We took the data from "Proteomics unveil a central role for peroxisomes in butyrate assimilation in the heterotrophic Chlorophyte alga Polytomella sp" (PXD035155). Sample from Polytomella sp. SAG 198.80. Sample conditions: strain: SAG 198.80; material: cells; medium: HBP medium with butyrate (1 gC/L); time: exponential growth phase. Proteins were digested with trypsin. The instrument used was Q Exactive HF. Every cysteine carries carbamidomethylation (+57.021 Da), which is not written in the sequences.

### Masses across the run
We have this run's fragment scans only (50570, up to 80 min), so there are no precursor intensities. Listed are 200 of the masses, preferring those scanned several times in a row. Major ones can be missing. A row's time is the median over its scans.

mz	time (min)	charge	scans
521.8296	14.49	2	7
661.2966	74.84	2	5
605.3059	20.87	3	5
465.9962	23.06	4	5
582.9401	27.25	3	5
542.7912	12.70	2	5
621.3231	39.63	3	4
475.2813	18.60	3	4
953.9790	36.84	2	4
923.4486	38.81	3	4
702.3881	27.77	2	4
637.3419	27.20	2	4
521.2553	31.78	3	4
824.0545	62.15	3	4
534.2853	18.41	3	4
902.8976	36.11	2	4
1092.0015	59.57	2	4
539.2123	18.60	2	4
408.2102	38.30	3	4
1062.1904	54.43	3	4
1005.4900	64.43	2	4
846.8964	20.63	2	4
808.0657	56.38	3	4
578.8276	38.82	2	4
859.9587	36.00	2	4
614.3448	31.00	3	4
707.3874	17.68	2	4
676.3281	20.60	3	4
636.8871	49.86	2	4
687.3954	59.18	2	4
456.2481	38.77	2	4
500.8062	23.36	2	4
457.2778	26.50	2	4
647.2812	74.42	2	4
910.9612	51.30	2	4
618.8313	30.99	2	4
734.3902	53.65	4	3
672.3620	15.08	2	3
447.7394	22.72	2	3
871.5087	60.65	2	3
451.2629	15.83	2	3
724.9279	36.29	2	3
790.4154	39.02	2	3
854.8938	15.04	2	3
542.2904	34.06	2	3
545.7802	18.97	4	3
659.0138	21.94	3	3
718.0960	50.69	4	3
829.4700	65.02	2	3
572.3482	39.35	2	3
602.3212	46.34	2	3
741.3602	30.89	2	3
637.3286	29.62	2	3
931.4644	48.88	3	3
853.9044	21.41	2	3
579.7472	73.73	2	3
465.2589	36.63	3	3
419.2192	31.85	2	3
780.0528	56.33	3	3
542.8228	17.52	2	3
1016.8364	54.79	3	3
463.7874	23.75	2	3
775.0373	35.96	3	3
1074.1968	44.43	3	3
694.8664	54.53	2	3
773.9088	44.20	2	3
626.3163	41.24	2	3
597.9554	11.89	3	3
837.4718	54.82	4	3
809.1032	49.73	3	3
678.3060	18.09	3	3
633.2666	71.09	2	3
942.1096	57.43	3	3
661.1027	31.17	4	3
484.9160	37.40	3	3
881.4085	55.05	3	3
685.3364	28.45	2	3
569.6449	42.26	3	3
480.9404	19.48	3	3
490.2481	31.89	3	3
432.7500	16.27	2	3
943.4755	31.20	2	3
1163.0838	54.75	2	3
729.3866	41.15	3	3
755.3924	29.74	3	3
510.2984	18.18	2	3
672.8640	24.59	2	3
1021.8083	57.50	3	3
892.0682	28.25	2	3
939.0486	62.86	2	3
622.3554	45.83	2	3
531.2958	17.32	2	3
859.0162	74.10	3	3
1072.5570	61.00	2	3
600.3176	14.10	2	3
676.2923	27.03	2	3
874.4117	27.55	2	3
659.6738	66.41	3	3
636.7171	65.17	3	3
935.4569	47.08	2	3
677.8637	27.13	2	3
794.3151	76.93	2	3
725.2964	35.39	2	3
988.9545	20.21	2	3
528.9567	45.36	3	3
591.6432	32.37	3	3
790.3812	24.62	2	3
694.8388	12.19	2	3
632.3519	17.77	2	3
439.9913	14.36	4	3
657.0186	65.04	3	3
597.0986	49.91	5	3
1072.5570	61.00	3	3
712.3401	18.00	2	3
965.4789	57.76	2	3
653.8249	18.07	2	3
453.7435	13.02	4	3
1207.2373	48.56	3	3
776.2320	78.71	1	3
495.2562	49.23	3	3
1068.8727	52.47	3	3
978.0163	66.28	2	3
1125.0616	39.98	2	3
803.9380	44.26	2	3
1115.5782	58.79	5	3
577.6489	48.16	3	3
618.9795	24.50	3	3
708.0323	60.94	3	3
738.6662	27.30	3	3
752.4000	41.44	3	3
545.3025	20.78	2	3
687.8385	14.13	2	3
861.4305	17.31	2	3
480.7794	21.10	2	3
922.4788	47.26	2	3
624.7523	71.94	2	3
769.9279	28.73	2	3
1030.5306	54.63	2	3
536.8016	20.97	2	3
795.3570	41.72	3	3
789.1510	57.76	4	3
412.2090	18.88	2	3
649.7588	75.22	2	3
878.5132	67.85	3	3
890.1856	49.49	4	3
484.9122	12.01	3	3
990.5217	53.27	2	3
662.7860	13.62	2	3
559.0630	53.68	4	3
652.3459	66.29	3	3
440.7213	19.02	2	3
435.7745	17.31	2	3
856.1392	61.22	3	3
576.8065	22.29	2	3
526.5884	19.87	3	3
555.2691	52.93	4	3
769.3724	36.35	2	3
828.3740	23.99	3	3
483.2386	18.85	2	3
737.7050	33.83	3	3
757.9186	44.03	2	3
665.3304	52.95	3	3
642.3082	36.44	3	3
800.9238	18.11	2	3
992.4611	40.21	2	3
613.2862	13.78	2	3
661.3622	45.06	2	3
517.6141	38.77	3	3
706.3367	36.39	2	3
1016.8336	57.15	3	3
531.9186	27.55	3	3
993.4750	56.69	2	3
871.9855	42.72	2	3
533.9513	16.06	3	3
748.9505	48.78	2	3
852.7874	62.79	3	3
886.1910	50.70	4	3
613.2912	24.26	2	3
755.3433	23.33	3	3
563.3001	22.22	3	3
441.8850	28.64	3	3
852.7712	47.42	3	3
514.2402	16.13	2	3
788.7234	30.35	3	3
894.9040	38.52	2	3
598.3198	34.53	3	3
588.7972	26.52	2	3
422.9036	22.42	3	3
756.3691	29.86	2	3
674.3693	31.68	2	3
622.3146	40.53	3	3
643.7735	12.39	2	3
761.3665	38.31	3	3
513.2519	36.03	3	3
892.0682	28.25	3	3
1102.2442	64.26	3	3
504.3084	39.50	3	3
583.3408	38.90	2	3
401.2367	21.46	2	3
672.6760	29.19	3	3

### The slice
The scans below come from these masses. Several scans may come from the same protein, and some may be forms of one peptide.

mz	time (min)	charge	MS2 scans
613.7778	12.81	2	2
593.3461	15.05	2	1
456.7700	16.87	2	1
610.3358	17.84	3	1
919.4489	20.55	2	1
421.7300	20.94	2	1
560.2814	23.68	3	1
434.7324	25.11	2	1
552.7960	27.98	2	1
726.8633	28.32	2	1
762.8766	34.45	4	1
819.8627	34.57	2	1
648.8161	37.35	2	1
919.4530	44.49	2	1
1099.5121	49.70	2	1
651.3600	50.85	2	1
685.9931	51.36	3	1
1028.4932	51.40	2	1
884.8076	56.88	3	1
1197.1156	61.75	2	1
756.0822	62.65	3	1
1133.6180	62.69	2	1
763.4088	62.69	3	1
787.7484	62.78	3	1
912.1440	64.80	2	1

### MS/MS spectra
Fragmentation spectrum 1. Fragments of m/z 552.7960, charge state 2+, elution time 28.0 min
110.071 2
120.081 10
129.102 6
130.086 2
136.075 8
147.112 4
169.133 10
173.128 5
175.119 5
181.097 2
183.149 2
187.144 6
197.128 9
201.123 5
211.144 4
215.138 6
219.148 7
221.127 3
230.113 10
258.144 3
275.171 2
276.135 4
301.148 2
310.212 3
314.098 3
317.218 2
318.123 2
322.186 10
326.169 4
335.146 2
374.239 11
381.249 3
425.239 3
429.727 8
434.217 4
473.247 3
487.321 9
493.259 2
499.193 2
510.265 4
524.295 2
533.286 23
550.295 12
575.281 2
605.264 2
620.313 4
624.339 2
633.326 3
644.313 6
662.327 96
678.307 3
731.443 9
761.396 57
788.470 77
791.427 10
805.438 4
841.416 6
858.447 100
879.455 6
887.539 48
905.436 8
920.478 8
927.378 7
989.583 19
Likeliest peptide: VFPVEVVCR
Reliability: 0.99
Identified fragments: 120.081 is imm. F | 169.133 is internal PV-CO | 175.119 is y1+ | 197.128 is internal PV | 219.148 is a2+ | 318.123 is y2-NH3+ | 326.169 is internal PVE | 335.146 is y2+ | 425.239 is internal PVEV | 429.727 is y7++ | 434.217 is y3+ | 533.286 is y4+ | 644.313 is y5-H2O+ | 662.327 is y5+ | 761.396 is y6+ | 841.416 is y7-NH3+ | 858.447 is y7+

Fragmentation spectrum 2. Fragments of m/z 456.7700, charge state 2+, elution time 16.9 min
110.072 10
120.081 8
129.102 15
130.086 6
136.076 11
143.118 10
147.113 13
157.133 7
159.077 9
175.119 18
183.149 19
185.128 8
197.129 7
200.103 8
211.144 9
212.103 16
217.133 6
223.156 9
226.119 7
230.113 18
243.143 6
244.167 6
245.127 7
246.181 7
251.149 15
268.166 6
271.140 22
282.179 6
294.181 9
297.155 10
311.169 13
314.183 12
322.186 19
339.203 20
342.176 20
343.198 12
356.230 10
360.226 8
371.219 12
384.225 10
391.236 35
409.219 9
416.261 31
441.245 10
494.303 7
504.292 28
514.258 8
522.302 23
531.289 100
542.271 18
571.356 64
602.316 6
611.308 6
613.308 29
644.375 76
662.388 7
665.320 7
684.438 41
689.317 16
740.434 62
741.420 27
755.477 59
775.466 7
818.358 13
Likeliest peptide: HLASIPFK
Reliability: 0.99
Identified fragments: 110.072 is imm. H | 120.081 is imm. F | 129.102 is y1-H2O+ | 130.086 is y1-NH3+ | 147.113 is y1+ | 223.156 is a2+ | 251.149 is b2+ | 294.181 is y2+ | 322.186 is b3+ | 391.236 is y3+ | 409.219 is b4+ | 504.292 is b5-H2O+ | 522.302 is b5+ | 644.375 is y6-H2O+ | 662.388 is y6+ | 775.466 is y7+

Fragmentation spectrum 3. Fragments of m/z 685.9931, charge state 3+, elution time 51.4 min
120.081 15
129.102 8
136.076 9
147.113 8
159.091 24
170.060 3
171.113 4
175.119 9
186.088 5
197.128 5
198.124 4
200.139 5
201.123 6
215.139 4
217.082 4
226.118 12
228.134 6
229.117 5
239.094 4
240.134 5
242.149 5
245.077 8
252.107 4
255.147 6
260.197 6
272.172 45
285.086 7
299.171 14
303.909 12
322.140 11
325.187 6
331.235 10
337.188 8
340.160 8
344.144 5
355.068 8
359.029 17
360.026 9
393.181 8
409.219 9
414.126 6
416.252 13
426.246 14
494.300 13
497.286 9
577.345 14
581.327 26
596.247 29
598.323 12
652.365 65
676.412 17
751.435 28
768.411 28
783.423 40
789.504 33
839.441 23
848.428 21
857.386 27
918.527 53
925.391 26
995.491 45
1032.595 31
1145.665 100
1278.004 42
Likeliest peptide: QGLMTQSEWDEVASYALK
Reliability: 0.99
Identified fragments: 129.102 is y1-H2O+ | 136.076 is imm. Y | 147.113 is y1+ | 159.091 is imm. W | 186.088 is b2+ | 260.197 is y2+ | 299.171 is b3+ | 322.140 is internal ASY | 331.235 is y3+ | 344.144 is internal DEV | 494.300 is y4+ | 581.327 is y5+ | 652.365 is y6+ | 751.435 is y7+ | 857.386 is b8-H2O+

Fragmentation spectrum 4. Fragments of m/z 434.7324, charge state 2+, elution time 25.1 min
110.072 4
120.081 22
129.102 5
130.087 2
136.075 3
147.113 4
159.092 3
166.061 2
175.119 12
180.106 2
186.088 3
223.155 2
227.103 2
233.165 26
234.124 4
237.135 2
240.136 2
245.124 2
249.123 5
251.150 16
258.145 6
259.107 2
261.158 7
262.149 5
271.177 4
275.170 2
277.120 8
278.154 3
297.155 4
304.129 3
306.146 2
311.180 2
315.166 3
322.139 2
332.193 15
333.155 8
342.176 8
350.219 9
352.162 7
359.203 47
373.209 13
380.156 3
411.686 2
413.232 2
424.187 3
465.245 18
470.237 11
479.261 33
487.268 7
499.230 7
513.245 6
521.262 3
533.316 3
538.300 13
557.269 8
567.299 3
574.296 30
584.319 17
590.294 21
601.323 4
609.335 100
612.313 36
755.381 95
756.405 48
Likeliest peptide: LFEFGQK
Reliability: 0.95
Identified fragments: 120.081 is imm. F | 129.102 is y1-H2O+ | 130.087 is y1-NH3+ | 147.113 is y1+ | 233.165 is a2+ | 240.136 is y4++ | 258.145 is y2-NH3+ | 261.158 is b2+ | 275.170 is y2+ | 315.166 is y3-NH3+ | 332.193 is y3+ | 333.155 is internal FGQ | 424.187 is internal FEF | 479.261 is y4+ | 590.294 is y5-H2O+ | 755.381 is y6+
Likely interfering peptide: LHVDFLSQPSR (3+, m/z 433.57): 175.119 is y1+ | 251.150 is b2+ | 262.149 is y2+ | 350.219 is b3+ | 359.203 is y3+ | 465.245 is b4+ | 574.296 is y5+ | 612.313 is b5+

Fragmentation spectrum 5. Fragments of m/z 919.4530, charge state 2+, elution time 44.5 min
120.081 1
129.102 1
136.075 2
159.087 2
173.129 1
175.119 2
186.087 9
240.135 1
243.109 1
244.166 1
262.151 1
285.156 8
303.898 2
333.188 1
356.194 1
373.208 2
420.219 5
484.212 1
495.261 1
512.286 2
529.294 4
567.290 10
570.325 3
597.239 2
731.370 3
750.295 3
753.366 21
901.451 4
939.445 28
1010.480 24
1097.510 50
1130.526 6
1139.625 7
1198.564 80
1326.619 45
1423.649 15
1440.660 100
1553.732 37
Likeliest peptide: GQVLNQTSAWWFSASR
Reliability: 0.99
Identified fragments: 120.081 is imm. F | 175.119 is y1+ | 186.087 is b2+ | 243.109 is internal NQ | 262.151 is y2+ | 285.156 is b3+ | 333.188 is y3+ | 356.194 is internal LNQ | 420.219 is y4+ | 512.286 is b5+ | 567.290 is y5+ | 753.366 is y6+ | 939.445 is y7+ | 1010.480 is y8+ | 1097.510 is y9+ | 1198.564 is y10+ | 1326.619 is y11+ | 1423.649 is y12-NH3+ | 1440.660 is y12+

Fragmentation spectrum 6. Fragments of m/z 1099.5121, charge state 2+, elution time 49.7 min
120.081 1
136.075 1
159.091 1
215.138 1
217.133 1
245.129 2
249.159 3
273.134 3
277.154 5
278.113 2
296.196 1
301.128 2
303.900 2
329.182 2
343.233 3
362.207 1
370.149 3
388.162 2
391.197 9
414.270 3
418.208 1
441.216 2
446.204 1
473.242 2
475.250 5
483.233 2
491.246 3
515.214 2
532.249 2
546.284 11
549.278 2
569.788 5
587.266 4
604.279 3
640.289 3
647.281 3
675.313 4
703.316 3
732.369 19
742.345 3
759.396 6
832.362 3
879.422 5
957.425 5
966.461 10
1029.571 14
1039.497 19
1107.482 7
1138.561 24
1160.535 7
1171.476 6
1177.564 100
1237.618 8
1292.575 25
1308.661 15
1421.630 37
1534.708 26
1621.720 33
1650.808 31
Likeliest peptide: LYNWSIEDPNSFWAEQAK
Reliability: 0.99
Identified fragments: 120.081 is imm. F | 136.075 is imm. Y | 159.091 is imm. W | 249.159 is a2+ | 273.134 is internal NW-CO | 277.154 is b2+ | 278.113 is internal YN | 301.128 is internal NW | 329.182 is y3-NH3+ | 370.149 is internal NWS-H2O | 388.162 is internal NWS | 391.197 is b3+ | 446.204 is internal PNSF | 475.250 is y4+ | 532.249 is y9-NH3++ | 546.284 is y5+ | 647.281 is b5-NH3+ | 703.316 is internal PNSFWA | 732.369 is y6+ | 759.396 is b6-H2O+ | 879.422 is y7+ | 966.461 is y8+ | 1160.535 is y10-NH3+ | 1177.564 is y10+ | 1292.575 is y11+ | 1421.630 is y12+ | 1534.708 is y13+ | 1621.720 is y14+
Likely interfering peptide: IAEERPDVEVVAINDPFIDGEYM[Oxidation]AYM[Oxidation]FK (3+, m/z 1098.52): 441.216 is y3+ | 604.279 is y4+ | 675.313 is y5+ | 1039.497 is b9+ | 1138.561 is b10+ | 1171.476 is y9+

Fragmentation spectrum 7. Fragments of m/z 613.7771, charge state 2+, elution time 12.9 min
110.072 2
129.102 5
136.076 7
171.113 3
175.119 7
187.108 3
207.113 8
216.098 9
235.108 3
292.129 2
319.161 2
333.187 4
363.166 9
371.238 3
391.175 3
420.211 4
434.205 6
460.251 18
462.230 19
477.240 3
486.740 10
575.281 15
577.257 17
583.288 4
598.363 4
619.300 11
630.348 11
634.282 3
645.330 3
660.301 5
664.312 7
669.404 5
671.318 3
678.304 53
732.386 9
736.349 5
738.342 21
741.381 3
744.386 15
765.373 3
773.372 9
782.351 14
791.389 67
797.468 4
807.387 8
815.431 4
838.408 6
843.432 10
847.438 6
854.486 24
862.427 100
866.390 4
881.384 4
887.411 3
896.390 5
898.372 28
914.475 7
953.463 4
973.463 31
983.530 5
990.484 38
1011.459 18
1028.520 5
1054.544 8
Likeliest peptide: TNLCYN[Deamidated]AVDR
Reliability: 0.99
Identified fragments: 136.076 is imm. Y | 175.119 is y1+ | 216.098 is b2+ | 460.251 is y4+ | 575.281 is y5+ | 738.342 is y6+ | 898.372 is y7+ | 1011.459 is y8+

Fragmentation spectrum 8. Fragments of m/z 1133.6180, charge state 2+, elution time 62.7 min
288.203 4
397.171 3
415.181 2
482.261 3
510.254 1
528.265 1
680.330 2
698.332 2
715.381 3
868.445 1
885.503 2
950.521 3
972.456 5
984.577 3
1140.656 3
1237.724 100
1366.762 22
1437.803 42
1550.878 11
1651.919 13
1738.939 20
Likeliest peptide: ELGDISTLAEPGVVQQLIDLR
Reliability: 0.99
Identified fragments: 288.203 is y2+ | 397.171 is b4-H2O+ | 415.181 is b4+ | 510.254 is b5-H2O+ | 528.265 is b5+ | 698.332 is b7-H2O+ | 885.503 is y7+ | 984.577 is y8+ | 1140.656 is y10+ | 1237.724 is y11+ | 1366.762 is y12+ | 1437.803 is y13+ | 1550.878 is y14+ | 1651.919 is y15+ | 1738.939 is y16+

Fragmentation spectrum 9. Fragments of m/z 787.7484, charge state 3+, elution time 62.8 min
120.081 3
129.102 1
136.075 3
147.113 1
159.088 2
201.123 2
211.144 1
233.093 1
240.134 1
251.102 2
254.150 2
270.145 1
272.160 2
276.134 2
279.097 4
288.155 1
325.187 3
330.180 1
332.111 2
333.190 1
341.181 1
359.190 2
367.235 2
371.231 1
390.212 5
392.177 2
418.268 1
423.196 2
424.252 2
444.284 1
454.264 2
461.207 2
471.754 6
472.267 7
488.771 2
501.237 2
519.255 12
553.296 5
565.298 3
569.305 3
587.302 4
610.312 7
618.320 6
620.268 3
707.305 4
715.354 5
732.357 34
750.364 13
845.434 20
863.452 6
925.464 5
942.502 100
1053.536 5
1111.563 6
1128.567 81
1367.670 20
Likeliest peptide: YDLSSLAILGTVGEPINVEGWK
Reliability: 0.99
Identified fragments: 129.102 is y1-H2O+ | 136.075 is imm. Y | 147.113 is y1+ | 201.123 is internal LS | 211.144 is internal PI | 251.102 is a2+ | 254.150 is internal SLA-H2O | 270.145 is internal LSS-H2O | 272.160 is internal SLA | 279.097 is b2+ | 288.155 is internal LSS | 325.187 is internal PIN | 333.190 is y2+ | 359.190 is internal SSLA | 390.212 is y3+ | 392.177 is b3+ | 424.252 is internal PINV | 461.207 is b4-H2O+ | 471.754 is y8++ | 519.255 is y4+ | 553.296 is internal PINVE | 618.320 is y5+ | 732.357 is y6+ | 750.364 is b7+ | 845.434 is b8-H2O+ | 863.452 is b8+ | 925.464 is y8-NH3+ | 942.502 is y8+ | 1053.536 is y9-H2O+ | 1128.567 is y10+

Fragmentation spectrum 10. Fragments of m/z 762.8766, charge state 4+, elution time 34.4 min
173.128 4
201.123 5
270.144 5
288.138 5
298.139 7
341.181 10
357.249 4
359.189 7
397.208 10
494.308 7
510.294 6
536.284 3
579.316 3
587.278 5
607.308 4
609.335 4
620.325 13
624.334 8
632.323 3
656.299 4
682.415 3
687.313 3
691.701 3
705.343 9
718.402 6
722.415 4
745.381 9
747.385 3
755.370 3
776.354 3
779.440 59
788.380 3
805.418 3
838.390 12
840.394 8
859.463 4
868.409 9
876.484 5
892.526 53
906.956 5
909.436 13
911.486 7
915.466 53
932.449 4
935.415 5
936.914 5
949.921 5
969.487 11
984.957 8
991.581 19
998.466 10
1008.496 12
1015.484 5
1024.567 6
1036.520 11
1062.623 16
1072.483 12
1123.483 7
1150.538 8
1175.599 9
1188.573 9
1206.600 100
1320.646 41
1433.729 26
Likeliest peptide: IGTAEVESALTEHNSCSEAAVIGIDHPIK
Reliability: 0.90
Identified fragments: 357.249 is y3+ | 494.308 is y4+ | 609.335 is y5+ | 722.415 is y6+ | 779.440 is y7+ | 892.526 is y8+ | 991.581 is y9+ | 1062.623 is y10+ | 1320.646 is b13-H2O+

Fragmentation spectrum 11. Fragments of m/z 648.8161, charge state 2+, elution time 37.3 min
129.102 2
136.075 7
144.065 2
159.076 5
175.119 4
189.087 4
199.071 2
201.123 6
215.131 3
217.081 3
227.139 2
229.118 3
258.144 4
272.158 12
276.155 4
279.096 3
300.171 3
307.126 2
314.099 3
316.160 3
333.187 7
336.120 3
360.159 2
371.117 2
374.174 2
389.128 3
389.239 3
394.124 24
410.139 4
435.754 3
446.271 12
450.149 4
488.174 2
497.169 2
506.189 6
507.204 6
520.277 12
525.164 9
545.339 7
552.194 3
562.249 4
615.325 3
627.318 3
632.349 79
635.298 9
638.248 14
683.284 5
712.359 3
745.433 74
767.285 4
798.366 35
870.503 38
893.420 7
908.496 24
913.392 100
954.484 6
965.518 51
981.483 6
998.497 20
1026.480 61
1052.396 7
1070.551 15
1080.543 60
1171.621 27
Likeliest peptide: DTDGYIWITGR
Reliability: 0.99
Identified fragments: 136.075 is imm. Y | 159.076 is internal TG | 175.119 is y1+ | 189.087 is a2+ | 199.071 is b2-H2O+ | 217.081 is b2+ | 272.158 is internal ITG | 300.171 is internal IW | 314.099 is b3-H2O+ | 316.160 is y3-NH3+ | 333.187 is y3+ | 336.120 is internal DGY | 371.117 is b4-H2O+ | 389.128 is b4+ | 446.271 is y4+ | 552.194 is b5+ | 615.325 is y5-NH3+ | 632.349 is y5+ | 745.433 is y6+ | 908.496 is y7+ | 965.518 is y8+ | 1080.543 is y9+

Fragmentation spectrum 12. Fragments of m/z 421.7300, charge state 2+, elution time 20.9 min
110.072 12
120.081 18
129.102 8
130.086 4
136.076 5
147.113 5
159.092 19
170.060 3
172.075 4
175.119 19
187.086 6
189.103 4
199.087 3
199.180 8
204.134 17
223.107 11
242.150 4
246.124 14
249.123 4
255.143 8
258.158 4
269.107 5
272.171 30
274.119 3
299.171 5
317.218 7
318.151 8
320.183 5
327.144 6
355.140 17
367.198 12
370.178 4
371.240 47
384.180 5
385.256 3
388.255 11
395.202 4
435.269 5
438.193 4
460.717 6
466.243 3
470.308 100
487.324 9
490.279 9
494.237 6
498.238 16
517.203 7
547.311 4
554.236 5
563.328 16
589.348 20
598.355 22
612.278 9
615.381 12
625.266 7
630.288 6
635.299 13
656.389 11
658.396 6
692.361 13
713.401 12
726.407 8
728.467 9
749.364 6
Likeliest peptide: EGWVVPR
Reliability: 0.99
Identified fragments: 159.092 is imm. W | 175.119 is y1+ | 255.143 is y2-NH3+ | 272.171 is y2+ | 320.183 is y5-NH3++ | 355.140 is b3-H2O+ | 371.240 is y3+ | 470.308 is y4+ | 656.389 is y5+

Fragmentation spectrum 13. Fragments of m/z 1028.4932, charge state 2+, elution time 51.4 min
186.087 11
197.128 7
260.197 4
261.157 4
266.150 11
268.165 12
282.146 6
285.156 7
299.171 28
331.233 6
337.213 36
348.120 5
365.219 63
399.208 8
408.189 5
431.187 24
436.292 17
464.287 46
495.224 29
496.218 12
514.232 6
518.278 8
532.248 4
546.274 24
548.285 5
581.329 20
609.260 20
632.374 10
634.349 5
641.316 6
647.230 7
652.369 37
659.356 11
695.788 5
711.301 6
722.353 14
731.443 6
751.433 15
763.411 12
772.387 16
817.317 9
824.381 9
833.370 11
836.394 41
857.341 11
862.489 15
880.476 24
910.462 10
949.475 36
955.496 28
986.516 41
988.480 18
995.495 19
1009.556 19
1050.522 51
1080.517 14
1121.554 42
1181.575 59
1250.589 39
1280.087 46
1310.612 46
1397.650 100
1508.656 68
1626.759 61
The same neutral mass as scan 3, in a different charge state and at about the same time. The peaks in common include that scan's b2+, b3+, y2+, y3+, y5+, y6+ and y7+.
Likeliest peptide: QGLMTQSEWDEVASYALK
Reliability: 0.99
Identified fragments: 186.087 is b2+ | 260.197 is y2+ | 282.146 is b3-NH3+ | 299.171 is b3+ | 331.233 is y3+ | 514.232 is b5-NH3+ | 581.329 is y5+ | 634.349 is y6-H2O+ | 652.369 is y6+ | 751.433 is y7+ | 880.476 is y8+ | 995.495 is y9+ | 1181.575 is y10+ | 1310.612 is y11+ | 1397.650 is y12+ | 1626.759 is y14+

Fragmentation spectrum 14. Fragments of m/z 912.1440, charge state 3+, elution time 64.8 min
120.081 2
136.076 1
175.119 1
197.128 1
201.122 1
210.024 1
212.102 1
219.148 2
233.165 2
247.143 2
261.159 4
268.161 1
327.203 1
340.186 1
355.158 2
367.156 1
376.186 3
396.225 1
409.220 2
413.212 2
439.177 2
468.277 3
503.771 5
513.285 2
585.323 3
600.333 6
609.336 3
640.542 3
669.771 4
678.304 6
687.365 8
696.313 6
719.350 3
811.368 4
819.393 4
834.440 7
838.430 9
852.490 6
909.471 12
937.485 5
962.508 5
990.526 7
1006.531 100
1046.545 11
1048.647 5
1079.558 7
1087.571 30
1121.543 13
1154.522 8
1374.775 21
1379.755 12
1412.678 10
Likeliest peptide: unassigned

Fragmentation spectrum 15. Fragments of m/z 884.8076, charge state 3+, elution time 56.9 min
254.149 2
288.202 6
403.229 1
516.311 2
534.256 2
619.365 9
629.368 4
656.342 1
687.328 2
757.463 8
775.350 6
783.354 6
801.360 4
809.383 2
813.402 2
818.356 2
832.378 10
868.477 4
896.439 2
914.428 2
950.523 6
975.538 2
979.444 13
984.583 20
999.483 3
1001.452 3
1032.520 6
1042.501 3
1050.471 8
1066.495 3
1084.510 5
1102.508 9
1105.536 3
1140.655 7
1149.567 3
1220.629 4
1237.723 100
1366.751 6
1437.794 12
Compared with scan 8, the neutral mass is about 386.18 Da heavier. Recurring here: that scan's y2+, y8+, y10+, y11+, y12+ and y13+. Moved by the same mass: that scan's b4+ to 801.360 (b7+ here).
Likeliest peptide: EEKELGDISTLAEPGVVQQLIDLR
Reliability: 0.90
Identified fragments: 254.149 is internal PGV | 288.202 is y2+ | 403.229 is y3+ | 516.311 is y4+ | 619.365 is y11++ | 757.463 is y6+ | 783.354 is b7-H2O+ | 801.360 is b7+ | 868.477 is y7-NH3+ | 896.439 is b8-H2O+ | 975.538 is y18-NH3++ | 984.583 is y8+ | 1084.510 is b10-H2O+ | 1102.508 is b10+ | 1140.655 is y10+ | 1237.723 is y11+ | 1366.751 is y12+ | 1437.794 is y13+

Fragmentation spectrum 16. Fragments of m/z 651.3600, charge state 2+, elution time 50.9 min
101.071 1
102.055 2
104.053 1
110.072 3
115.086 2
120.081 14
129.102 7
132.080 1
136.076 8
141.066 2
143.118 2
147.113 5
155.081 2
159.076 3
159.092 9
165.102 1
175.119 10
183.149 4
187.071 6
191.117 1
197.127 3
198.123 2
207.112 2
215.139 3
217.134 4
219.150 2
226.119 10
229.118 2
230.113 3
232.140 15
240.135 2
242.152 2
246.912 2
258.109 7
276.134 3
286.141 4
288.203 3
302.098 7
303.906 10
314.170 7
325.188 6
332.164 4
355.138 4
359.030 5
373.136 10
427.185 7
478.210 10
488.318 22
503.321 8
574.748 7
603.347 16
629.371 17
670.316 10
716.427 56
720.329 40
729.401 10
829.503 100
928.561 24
Likeliest peptide: ADADVLIDSLIR selected as M+1
Reliability: 0.99
Identified fragments: 159.076 is a2+ | 175.119 is y1+ | 187.071 is b2+ | 229.118 is internal ID | 230.113 is a3+ | 258.109 is b3+ | 286.141 is internal ADV | 288.203 is y2+ | 302.098 is internal DAD | 373.136 is b4+ | 488.318 is y4+ | 603.347 is y5+ | 716.427 is y6+ | 829.503 is y7+

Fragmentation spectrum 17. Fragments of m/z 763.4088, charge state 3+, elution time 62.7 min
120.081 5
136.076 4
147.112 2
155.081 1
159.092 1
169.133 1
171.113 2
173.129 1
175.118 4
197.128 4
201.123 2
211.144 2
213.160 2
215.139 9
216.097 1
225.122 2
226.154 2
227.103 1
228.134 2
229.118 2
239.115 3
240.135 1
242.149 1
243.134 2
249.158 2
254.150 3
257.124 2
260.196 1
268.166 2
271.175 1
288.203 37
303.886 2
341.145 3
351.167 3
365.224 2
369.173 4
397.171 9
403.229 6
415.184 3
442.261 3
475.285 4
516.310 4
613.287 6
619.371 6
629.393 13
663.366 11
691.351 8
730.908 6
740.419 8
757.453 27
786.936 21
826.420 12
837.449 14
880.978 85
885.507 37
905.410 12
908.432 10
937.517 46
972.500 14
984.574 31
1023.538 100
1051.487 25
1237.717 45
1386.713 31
Compared with scan 8, the neutral mass is about 21.98 Da heavier. Recurring here: that scan's b4+, y2+, y7+, y8+ and y11+.
Likeliest peptide: ELGDISTLAEPGVVQQLIDLR, carrying a sodium ion in place of a proton (+21.982 Da) at an undetermined site
Reliability: 0.90
Identified fragments: 155.081 is internal PG | 171.113 is internal LG | 173.129 is internal IS-CO | 175.118 is y1+ | 201.123 is internal IS | 215.139 is a2+ | 225.122 is b2-H2O+ | 228.134 is internal VQ | 229.118 is internal DI | 242.149 is internal QL | 243.134 is b2+ | 254.150 is internal PGV | 257.124 is internal QQ | 271.175 is y2-NH3+ | 288.203 is y2+ | 397.171 is b4-H2O+ | 403.229 is y3+ | 415.184 is b4+ | 516.310 is y4+ | 619.371 is y11++ | 629.393 is y5+ | 740.419 is y6-NH3+ | 757.453 is y6+ | 786.936 is y14++ | 837.449 is y15++ | 880.978 is y16++ | 885.507 is y7+ | 937.517 is y17++ | 984.574 is y8+ | 1023.538 is y19++ | 1051.487 is b10+ | 1237.717 is y11+

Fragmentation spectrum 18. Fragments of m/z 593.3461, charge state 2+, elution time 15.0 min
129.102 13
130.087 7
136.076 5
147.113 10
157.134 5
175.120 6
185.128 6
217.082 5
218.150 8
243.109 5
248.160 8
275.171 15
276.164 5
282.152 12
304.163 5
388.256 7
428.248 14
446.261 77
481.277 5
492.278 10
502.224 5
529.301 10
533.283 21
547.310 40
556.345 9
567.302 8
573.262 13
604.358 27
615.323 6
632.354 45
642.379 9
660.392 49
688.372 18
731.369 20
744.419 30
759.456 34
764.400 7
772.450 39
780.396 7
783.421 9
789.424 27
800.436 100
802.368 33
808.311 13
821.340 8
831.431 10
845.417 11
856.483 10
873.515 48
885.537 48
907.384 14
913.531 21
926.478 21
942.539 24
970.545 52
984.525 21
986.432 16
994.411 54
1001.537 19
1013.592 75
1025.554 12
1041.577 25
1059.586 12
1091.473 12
Likeliest peptide: LAQNVLTPTTK
Reliability: 0.99
Identified fragments: 129.102 is y1-H2O+ | 130.087 is y1-NH3+ | 147.113 is y1+ | 157.134 is a2+ | 185.128 is b2+ | 248.160 is y2+ | 428.248 is y4-H2O+ | 446.261 is y4+ | 492.278 is y9-H2O++ | 529.301 is y5-H2O+ | 547.310 is y5+ | 642.379 is y6-H2O+ | 660.392 is y6+ | 759.456 is y7+ | 856.483 is y8-NH3+

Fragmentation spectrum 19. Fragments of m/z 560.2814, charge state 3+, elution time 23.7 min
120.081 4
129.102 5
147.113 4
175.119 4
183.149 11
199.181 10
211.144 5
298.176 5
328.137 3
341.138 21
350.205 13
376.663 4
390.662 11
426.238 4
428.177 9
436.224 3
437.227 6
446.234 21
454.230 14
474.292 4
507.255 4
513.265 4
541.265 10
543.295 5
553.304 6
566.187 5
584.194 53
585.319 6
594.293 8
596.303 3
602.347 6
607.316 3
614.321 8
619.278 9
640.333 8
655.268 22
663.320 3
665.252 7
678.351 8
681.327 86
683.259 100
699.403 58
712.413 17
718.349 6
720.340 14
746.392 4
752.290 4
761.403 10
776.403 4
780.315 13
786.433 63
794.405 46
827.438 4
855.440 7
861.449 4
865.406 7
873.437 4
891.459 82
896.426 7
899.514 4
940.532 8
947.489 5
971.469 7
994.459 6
Likeliest peptide: SEDHDVPISPQDIVK
Reliability: 0.99
Identified fragments: 129.102 is y1-H2O+ | 147.113 is y1+ | 298.176 is internal PIS | 350.205 is y6++ | 390.662 is b7++ | 428.177 is internal SPQD | 454.230 is internal PQDI | 474.292 is y4+ | 566.187 is b5-H2O+ | 584.194 is b5+ | 585.319 is y5-NH3+ | 602.347 is y5+ | 655.268 is a6+ | 665.252 is b6-H2O+ | 683.259 is b6+ | 699.403 is y6+ | 780.315 is b7+ | 786.433 is y7+ | 899.514 is y8+

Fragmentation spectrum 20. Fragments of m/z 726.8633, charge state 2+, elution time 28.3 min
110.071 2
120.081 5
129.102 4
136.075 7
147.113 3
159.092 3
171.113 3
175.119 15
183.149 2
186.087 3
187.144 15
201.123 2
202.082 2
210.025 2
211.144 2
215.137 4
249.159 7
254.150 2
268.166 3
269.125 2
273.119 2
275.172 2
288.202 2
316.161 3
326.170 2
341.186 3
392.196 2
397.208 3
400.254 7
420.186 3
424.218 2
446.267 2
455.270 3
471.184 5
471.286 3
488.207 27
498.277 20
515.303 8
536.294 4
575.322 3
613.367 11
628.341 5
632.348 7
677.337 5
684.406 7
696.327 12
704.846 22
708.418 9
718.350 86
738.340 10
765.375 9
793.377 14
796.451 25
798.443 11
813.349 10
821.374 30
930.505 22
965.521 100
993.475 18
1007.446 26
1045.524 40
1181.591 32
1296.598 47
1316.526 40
Compared with scan 11, this peptide measures about 156.09 Da heavier. Shared peaks include scan 11's y1+, y4+, y5+ and y8+.
Likeliest peptide: RDTDGYIWITGR
Reliability: 0.99
Identified fragments: 136.075 is imm. Y | 159.092 is imm. W | 175.119 is y1+ | 187.144 is internal IT-CO | 215.137 is internal IT | 316.161 is y3-NH3+ | 446.267 is y4+ | 471.184 is b4-NH3+ | 488.207 is b4+ | 632.348 is y5+ | 718.350 is precursor-NH3++ | 793.377 is a7+ | 821.374 is b7+ | 965.521 is y8+ | 1007.446 is b8+ | 1181.591 is y10+ | 1296.598 is y11+

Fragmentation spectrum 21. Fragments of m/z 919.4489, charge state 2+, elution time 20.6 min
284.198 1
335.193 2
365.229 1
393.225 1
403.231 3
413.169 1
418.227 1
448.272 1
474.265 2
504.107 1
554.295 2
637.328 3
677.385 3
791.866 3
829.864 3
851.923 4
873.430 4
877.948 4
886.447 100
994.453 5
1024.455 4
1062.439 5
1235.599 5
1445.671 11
Likeliest peptide: GVVHCTGGYMVGTALTSK
Reliability: 0.90
Identified fragments: 335.193 is y3+ | 365.229 is a4+ | 393.225 is b4+ | 448.272 is y4+ | 677.385 is y7+ | 791.866 is y15++ | 1062.439 is b10+ | 1445.671 is y14+

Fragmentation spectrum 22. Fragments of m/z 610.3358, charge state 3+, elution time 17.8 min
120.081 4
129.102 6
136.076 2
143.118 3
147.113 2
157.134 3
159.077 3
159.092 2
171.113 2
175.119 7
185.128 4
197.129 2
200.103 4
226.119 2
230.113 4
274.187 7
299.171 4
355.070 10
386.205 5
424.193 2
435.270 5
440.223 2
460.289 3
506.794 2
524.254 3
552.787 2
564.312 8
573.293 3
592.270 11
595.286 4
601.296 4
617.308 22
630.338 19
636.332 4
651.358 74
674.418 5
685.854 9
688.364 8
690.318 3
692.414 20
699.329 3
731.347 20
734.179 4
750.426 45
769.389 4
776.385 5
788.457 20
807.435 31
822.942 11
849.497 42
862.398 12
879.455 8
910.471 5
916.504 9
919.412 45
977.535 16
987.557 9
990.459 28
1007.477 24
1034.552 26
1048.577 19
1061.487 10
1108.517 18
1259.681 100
Likeliest peptide: LAAGKEPQNIDKEFLR
Reliability: 0.99
Identified fragments: 120.081 is imm. F | 157.134 is a2+ | 175.119 is y1+ | 185.128 is b2+ | 200.103 is internal AAG | 386.205 is internal AGKE | 435.270 is y3+ | 564.312 is y4+ | 573.293 is y9-NH3++ | 630.338 is y10++ | 685.854 is y11-H2O++ | 692.414 is y5+ | 807.435 is y6+ | 822.942 is y14++ | 1034.552 is y8+ | 1259.681 is y10+

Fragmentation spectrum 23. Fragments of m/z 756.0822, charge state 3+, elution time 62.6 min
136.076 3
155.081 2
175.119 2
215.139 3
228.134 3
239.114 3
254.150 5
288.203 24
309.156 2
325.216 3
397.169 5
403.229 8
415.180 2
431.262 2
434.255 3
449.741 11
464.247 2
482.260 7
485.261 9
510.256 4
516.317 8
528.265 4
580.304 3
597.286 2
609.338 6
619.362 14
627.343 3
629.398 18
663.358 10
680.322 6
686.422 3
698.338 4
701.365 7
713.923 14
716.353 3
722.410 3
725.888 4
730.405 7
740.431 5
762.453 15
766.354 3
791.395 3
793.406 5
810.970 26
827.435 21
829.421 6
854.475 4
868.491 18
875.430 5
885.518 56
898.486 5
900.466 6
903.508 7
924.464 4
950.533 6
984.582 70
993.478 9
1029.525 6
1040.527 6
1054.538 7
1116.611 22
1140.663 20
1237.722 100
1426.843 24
Same neutral mass as scan 8, in a different charge state and at about the same time. Recurring here: that scan's b4+, b5+, y2+, y7+, y8+, y10+ and y11+.
Likeliest peptide: ELGDISTLAEPGVVQQLIDLR
Reliability: 0.99
Identified fragments: 155.081 is internal PG | 175.119 is y1+ | 215.139 is a2+ | 228.134 is internal VQ | 254.150 is internal PGV | 288.203 is y2+ | 397.169 is b4-H2O+ | 403.229 is y3+ | 415.180 is b4+ | 434.255 is y7-H2O++ | 510.256 is b5-H2O+ | 516.317 is y4+ | 528.265 is b5+ | 597.286 is b6-H2O+ | 609.338 is internal PGVVQQ | 619.362 is y11++ | 629.398 is y5+ | 698.338 is b7-H2O+ | 716.353 is b7+ | 740.431 is y6-NH3+ | 829.421 is b8+ | 868.491 is y7-NH3+ | 885.518 is y7+ | 900.466 is b9+ | 984.582 is y8+ | 1029.525 is b10+ | 1140.663 is y10+ | 1237.722 is y11+

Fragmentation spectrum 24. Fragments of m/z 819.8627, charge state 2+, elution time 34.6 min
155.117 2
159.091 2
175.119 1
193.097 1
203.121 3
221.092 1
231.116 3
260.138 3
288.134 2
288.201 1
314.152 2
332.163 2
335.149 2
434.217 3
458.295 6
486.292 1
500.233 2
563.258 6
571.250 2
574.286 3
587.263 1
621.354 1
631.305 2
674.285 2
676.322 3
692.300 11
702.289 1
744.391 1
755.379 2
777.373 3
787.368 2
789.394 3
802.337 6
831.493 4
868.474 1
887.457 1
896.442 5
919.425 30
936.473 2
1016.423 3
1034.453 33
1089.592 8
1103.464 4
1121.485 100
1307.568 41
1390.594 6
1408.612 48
Likeliest peptide: VMTWSDVQEEVCR
Reliability: 0.99
Identified fragments: 159.091 is imm. W | 175.119 is y1+ | 203.121 is a2+ | 231.116 is b2+ | 260.138 is internal TW-CO | 288.134 is internal TW | 314.152 is b3-H2O+ | 332.163 is b3+ | 335.149 is y2+ | 434.217 is y3+ | 500.233 is b4-H2O+ | 563.258 is y4+ | 587.263 is b5-H2O+ | 674.285 is y5-H2O+ | 692.300 is y5+ | 702.289 is b6-H2O+ | 919.425 is y7+ | 1034.453 is y8+ | 1121.485 is y9+ | 1307.568 is y10+ | 1390.594 is y11-H2O+ | 1408.612 is y11+

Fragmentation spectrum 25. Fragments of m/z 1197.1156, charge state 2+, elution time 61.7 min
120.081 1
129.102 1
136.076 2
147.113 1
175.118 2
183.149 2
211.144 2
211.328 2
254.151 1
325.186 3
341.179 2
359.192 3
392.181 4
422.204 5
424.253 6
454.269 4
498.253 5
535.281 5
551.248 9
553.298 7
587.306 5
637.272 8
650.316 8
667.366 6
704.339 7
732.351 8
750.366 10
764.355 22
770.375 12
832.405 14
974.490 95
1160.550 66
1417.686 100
Likeliest peptide: YDLSSLAILGTVGEPINVEGW[Dioxidation]K
Reliability: 0.40
Lower-ranked matches: something unlisted 0.60
Identified fragments: 129.102 is y1-H2O+ | 136.076 is imm. Y | 147.113 is y1+ | 183.149 is internal PI-CO | 211.144 is internal PI | 325.186 is internal PIN | 359.192 is internal SSLA | 392.181 is b3+ | 422.204 is y3+ | 424.253 is internal PINV | 551.248 is y4+ | 553.298 is internal PINVE | 650.316 is y5+ | 732.351 is b7-H2O+ | 750.366 is b7+ | 764.355 is y6+ | 974.490 is y8+ | 1160.550 is y10+ | 1417.686 is y13+

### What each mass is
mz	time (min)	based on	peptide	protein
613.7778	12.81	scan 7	TNLCYN[Deamidated]AVDR	Acetyl-coenzyme A synthetase (A0A6U0VSC6)
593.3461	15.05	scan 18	LAQNVLTPTTK	Phosphoribosylaminoimidazole-succinocarboxamide synthase, chloroplastic (A0A7S0UT39)
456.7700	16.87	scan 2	HLASIPFK	Phosphoribosylaminoimidazole-succinocarboxamide synthase, chloroplastic (A0A7S0UT39)
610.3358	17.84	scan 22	LAAGKEPQNIDKEFLR	Phosphoribosylaminoimidazole-succinocarboxamide synthase, chloroplastic (A0A7S0UT39)
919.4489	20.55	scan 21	GVVHCTGGYMVGTALTSK	Acetyl-coenzyme A synthetase (A0A6U0VSC6)
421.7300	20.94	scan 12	EGWVVPR	Acetyl-coenzyme A synthetase (A0A6U0VSC6)
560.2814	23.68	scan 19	SEDHDVPISPQDIVK	Phosphoribosylaminoimidazole-succinocarboxamide synthase, chloroplastic (A0A7S0UT39)
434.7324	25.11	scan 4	LFEFGQK	Phosphoribosylaminoimidazole-succinocarboxamide synthase, chloroplastic (A0A7S0UT39)
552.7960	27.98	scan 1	VFPVEVVCR	Phosphoribosylaminoimidazole-succinocarboxamide synthase, chloroplastic (A0A7S0UT39)
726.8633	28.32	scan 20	RDTDGYIWITGR	Acetyl-coenzyme A synthetase (A0A6U0VSC6)
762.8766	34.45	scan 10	IGTAEVESALTEHNSCSEAAVIGIDHPIK	Acetyl-coenzyme A synthetase (A0A6U0VSC6)
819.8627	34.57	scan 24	VMTWSDVQEEVCR	Acetyl-coenzyme A synthetase (A0A6U0VSC6)
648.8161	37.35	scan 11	DTDGYIWITGR	Acetyl-coenzyme A synthetase (A0A6U0VSC6)
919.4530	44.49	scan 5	GQVLNQTSAWWFSASR	Phosphoribosylaminoimidazole-succinocarboxamide synthase, chloroplastic (A0A7S0UT39)
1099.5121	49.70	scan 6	LYNWSIEDPNSFWAEQAK	Acetyl-coenzyme A synthetase (A0A6U0VSC6)
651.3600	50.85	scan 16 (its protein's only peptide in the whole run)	ADADVLIDSLIR selected as M+1	Uncharacterized protein (A0A7S0VM94) (rests on one peptide)
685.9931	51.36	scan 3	QGLMTQSEWDEVASYALK	Phosphoribosylaminoimidazole-succinocarboxamide synthase, chloroplastic (A0A7S0UT39)
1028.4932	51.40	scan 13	QGLMTQSEWDEVASYALK	Phosphoribosylaminoimidazole-succinocarboxamide synthase, chloroplastic (A0A7S0UT39)
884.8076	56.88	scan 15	EEKELGDISTLAEPGVVQQLIDLR	Acetyl-coenzyme A synthetase (A0A6U0VSC6)
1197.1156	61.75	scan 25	YDLSSLAILGTVGEPINVEGW[Dioxidation]K (only a guess)	Acetyl-coenzyme A synthetase (A0A6U0VSC6), if the peptide is right
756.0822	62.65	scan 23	ELGDISTLAEPGVVQQLIDLR	Acetyl-coenzyme A synthetase (A0A6U0VSC6)
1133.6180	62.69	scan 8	ELGDISTLAEPGVVQQLIDLR	Acetyl-coenzyme A synthetase (A0A6U0VSC6)
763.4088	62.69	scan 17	ELGDISTLAEPGVVQQLIDLR and a sodium ion in place of a proton (+21.982 Da), position not fixed by the fragments	Acetyl-coenzyme A synthetase (A0A6U0VSC6)
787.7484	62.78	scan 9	YDLSSLAILGTVGEPINVEGWK	Acetyl-coenzyme A synthetase (A0A6U0VSC6)
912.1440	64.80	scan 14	no label	-

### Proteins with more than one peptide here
- Scans 1, 2, 3, 4, 5, 13, 18, 19 and 22: 8 peptides of Phosphoribosylaminoimidazole-succinocarboxamide synthase, chloroplastic (PPAR00522_LOCUS7630, A0A7S0UT39, Polytomella parva). These scans cover residues 99-122, 145-153, 190-240 and 288-303 of its 372 residues.
- Scans 6, 7, 8, 9, 10, 11, 12, 15, 17, 20, 21, 23 and 24: 11 peptides of Acetyl-coenzyme A synthetase (PPAR00522_LOCUS11893, A0A6U0VSC6, Polytomella parva). These scans cover residues 38-55, 89-98, 122-134, 227-233, 293-310, 395-416, 526-537, 549-577 and 644-667 of its 669 residues. Scan 25 may belong here too.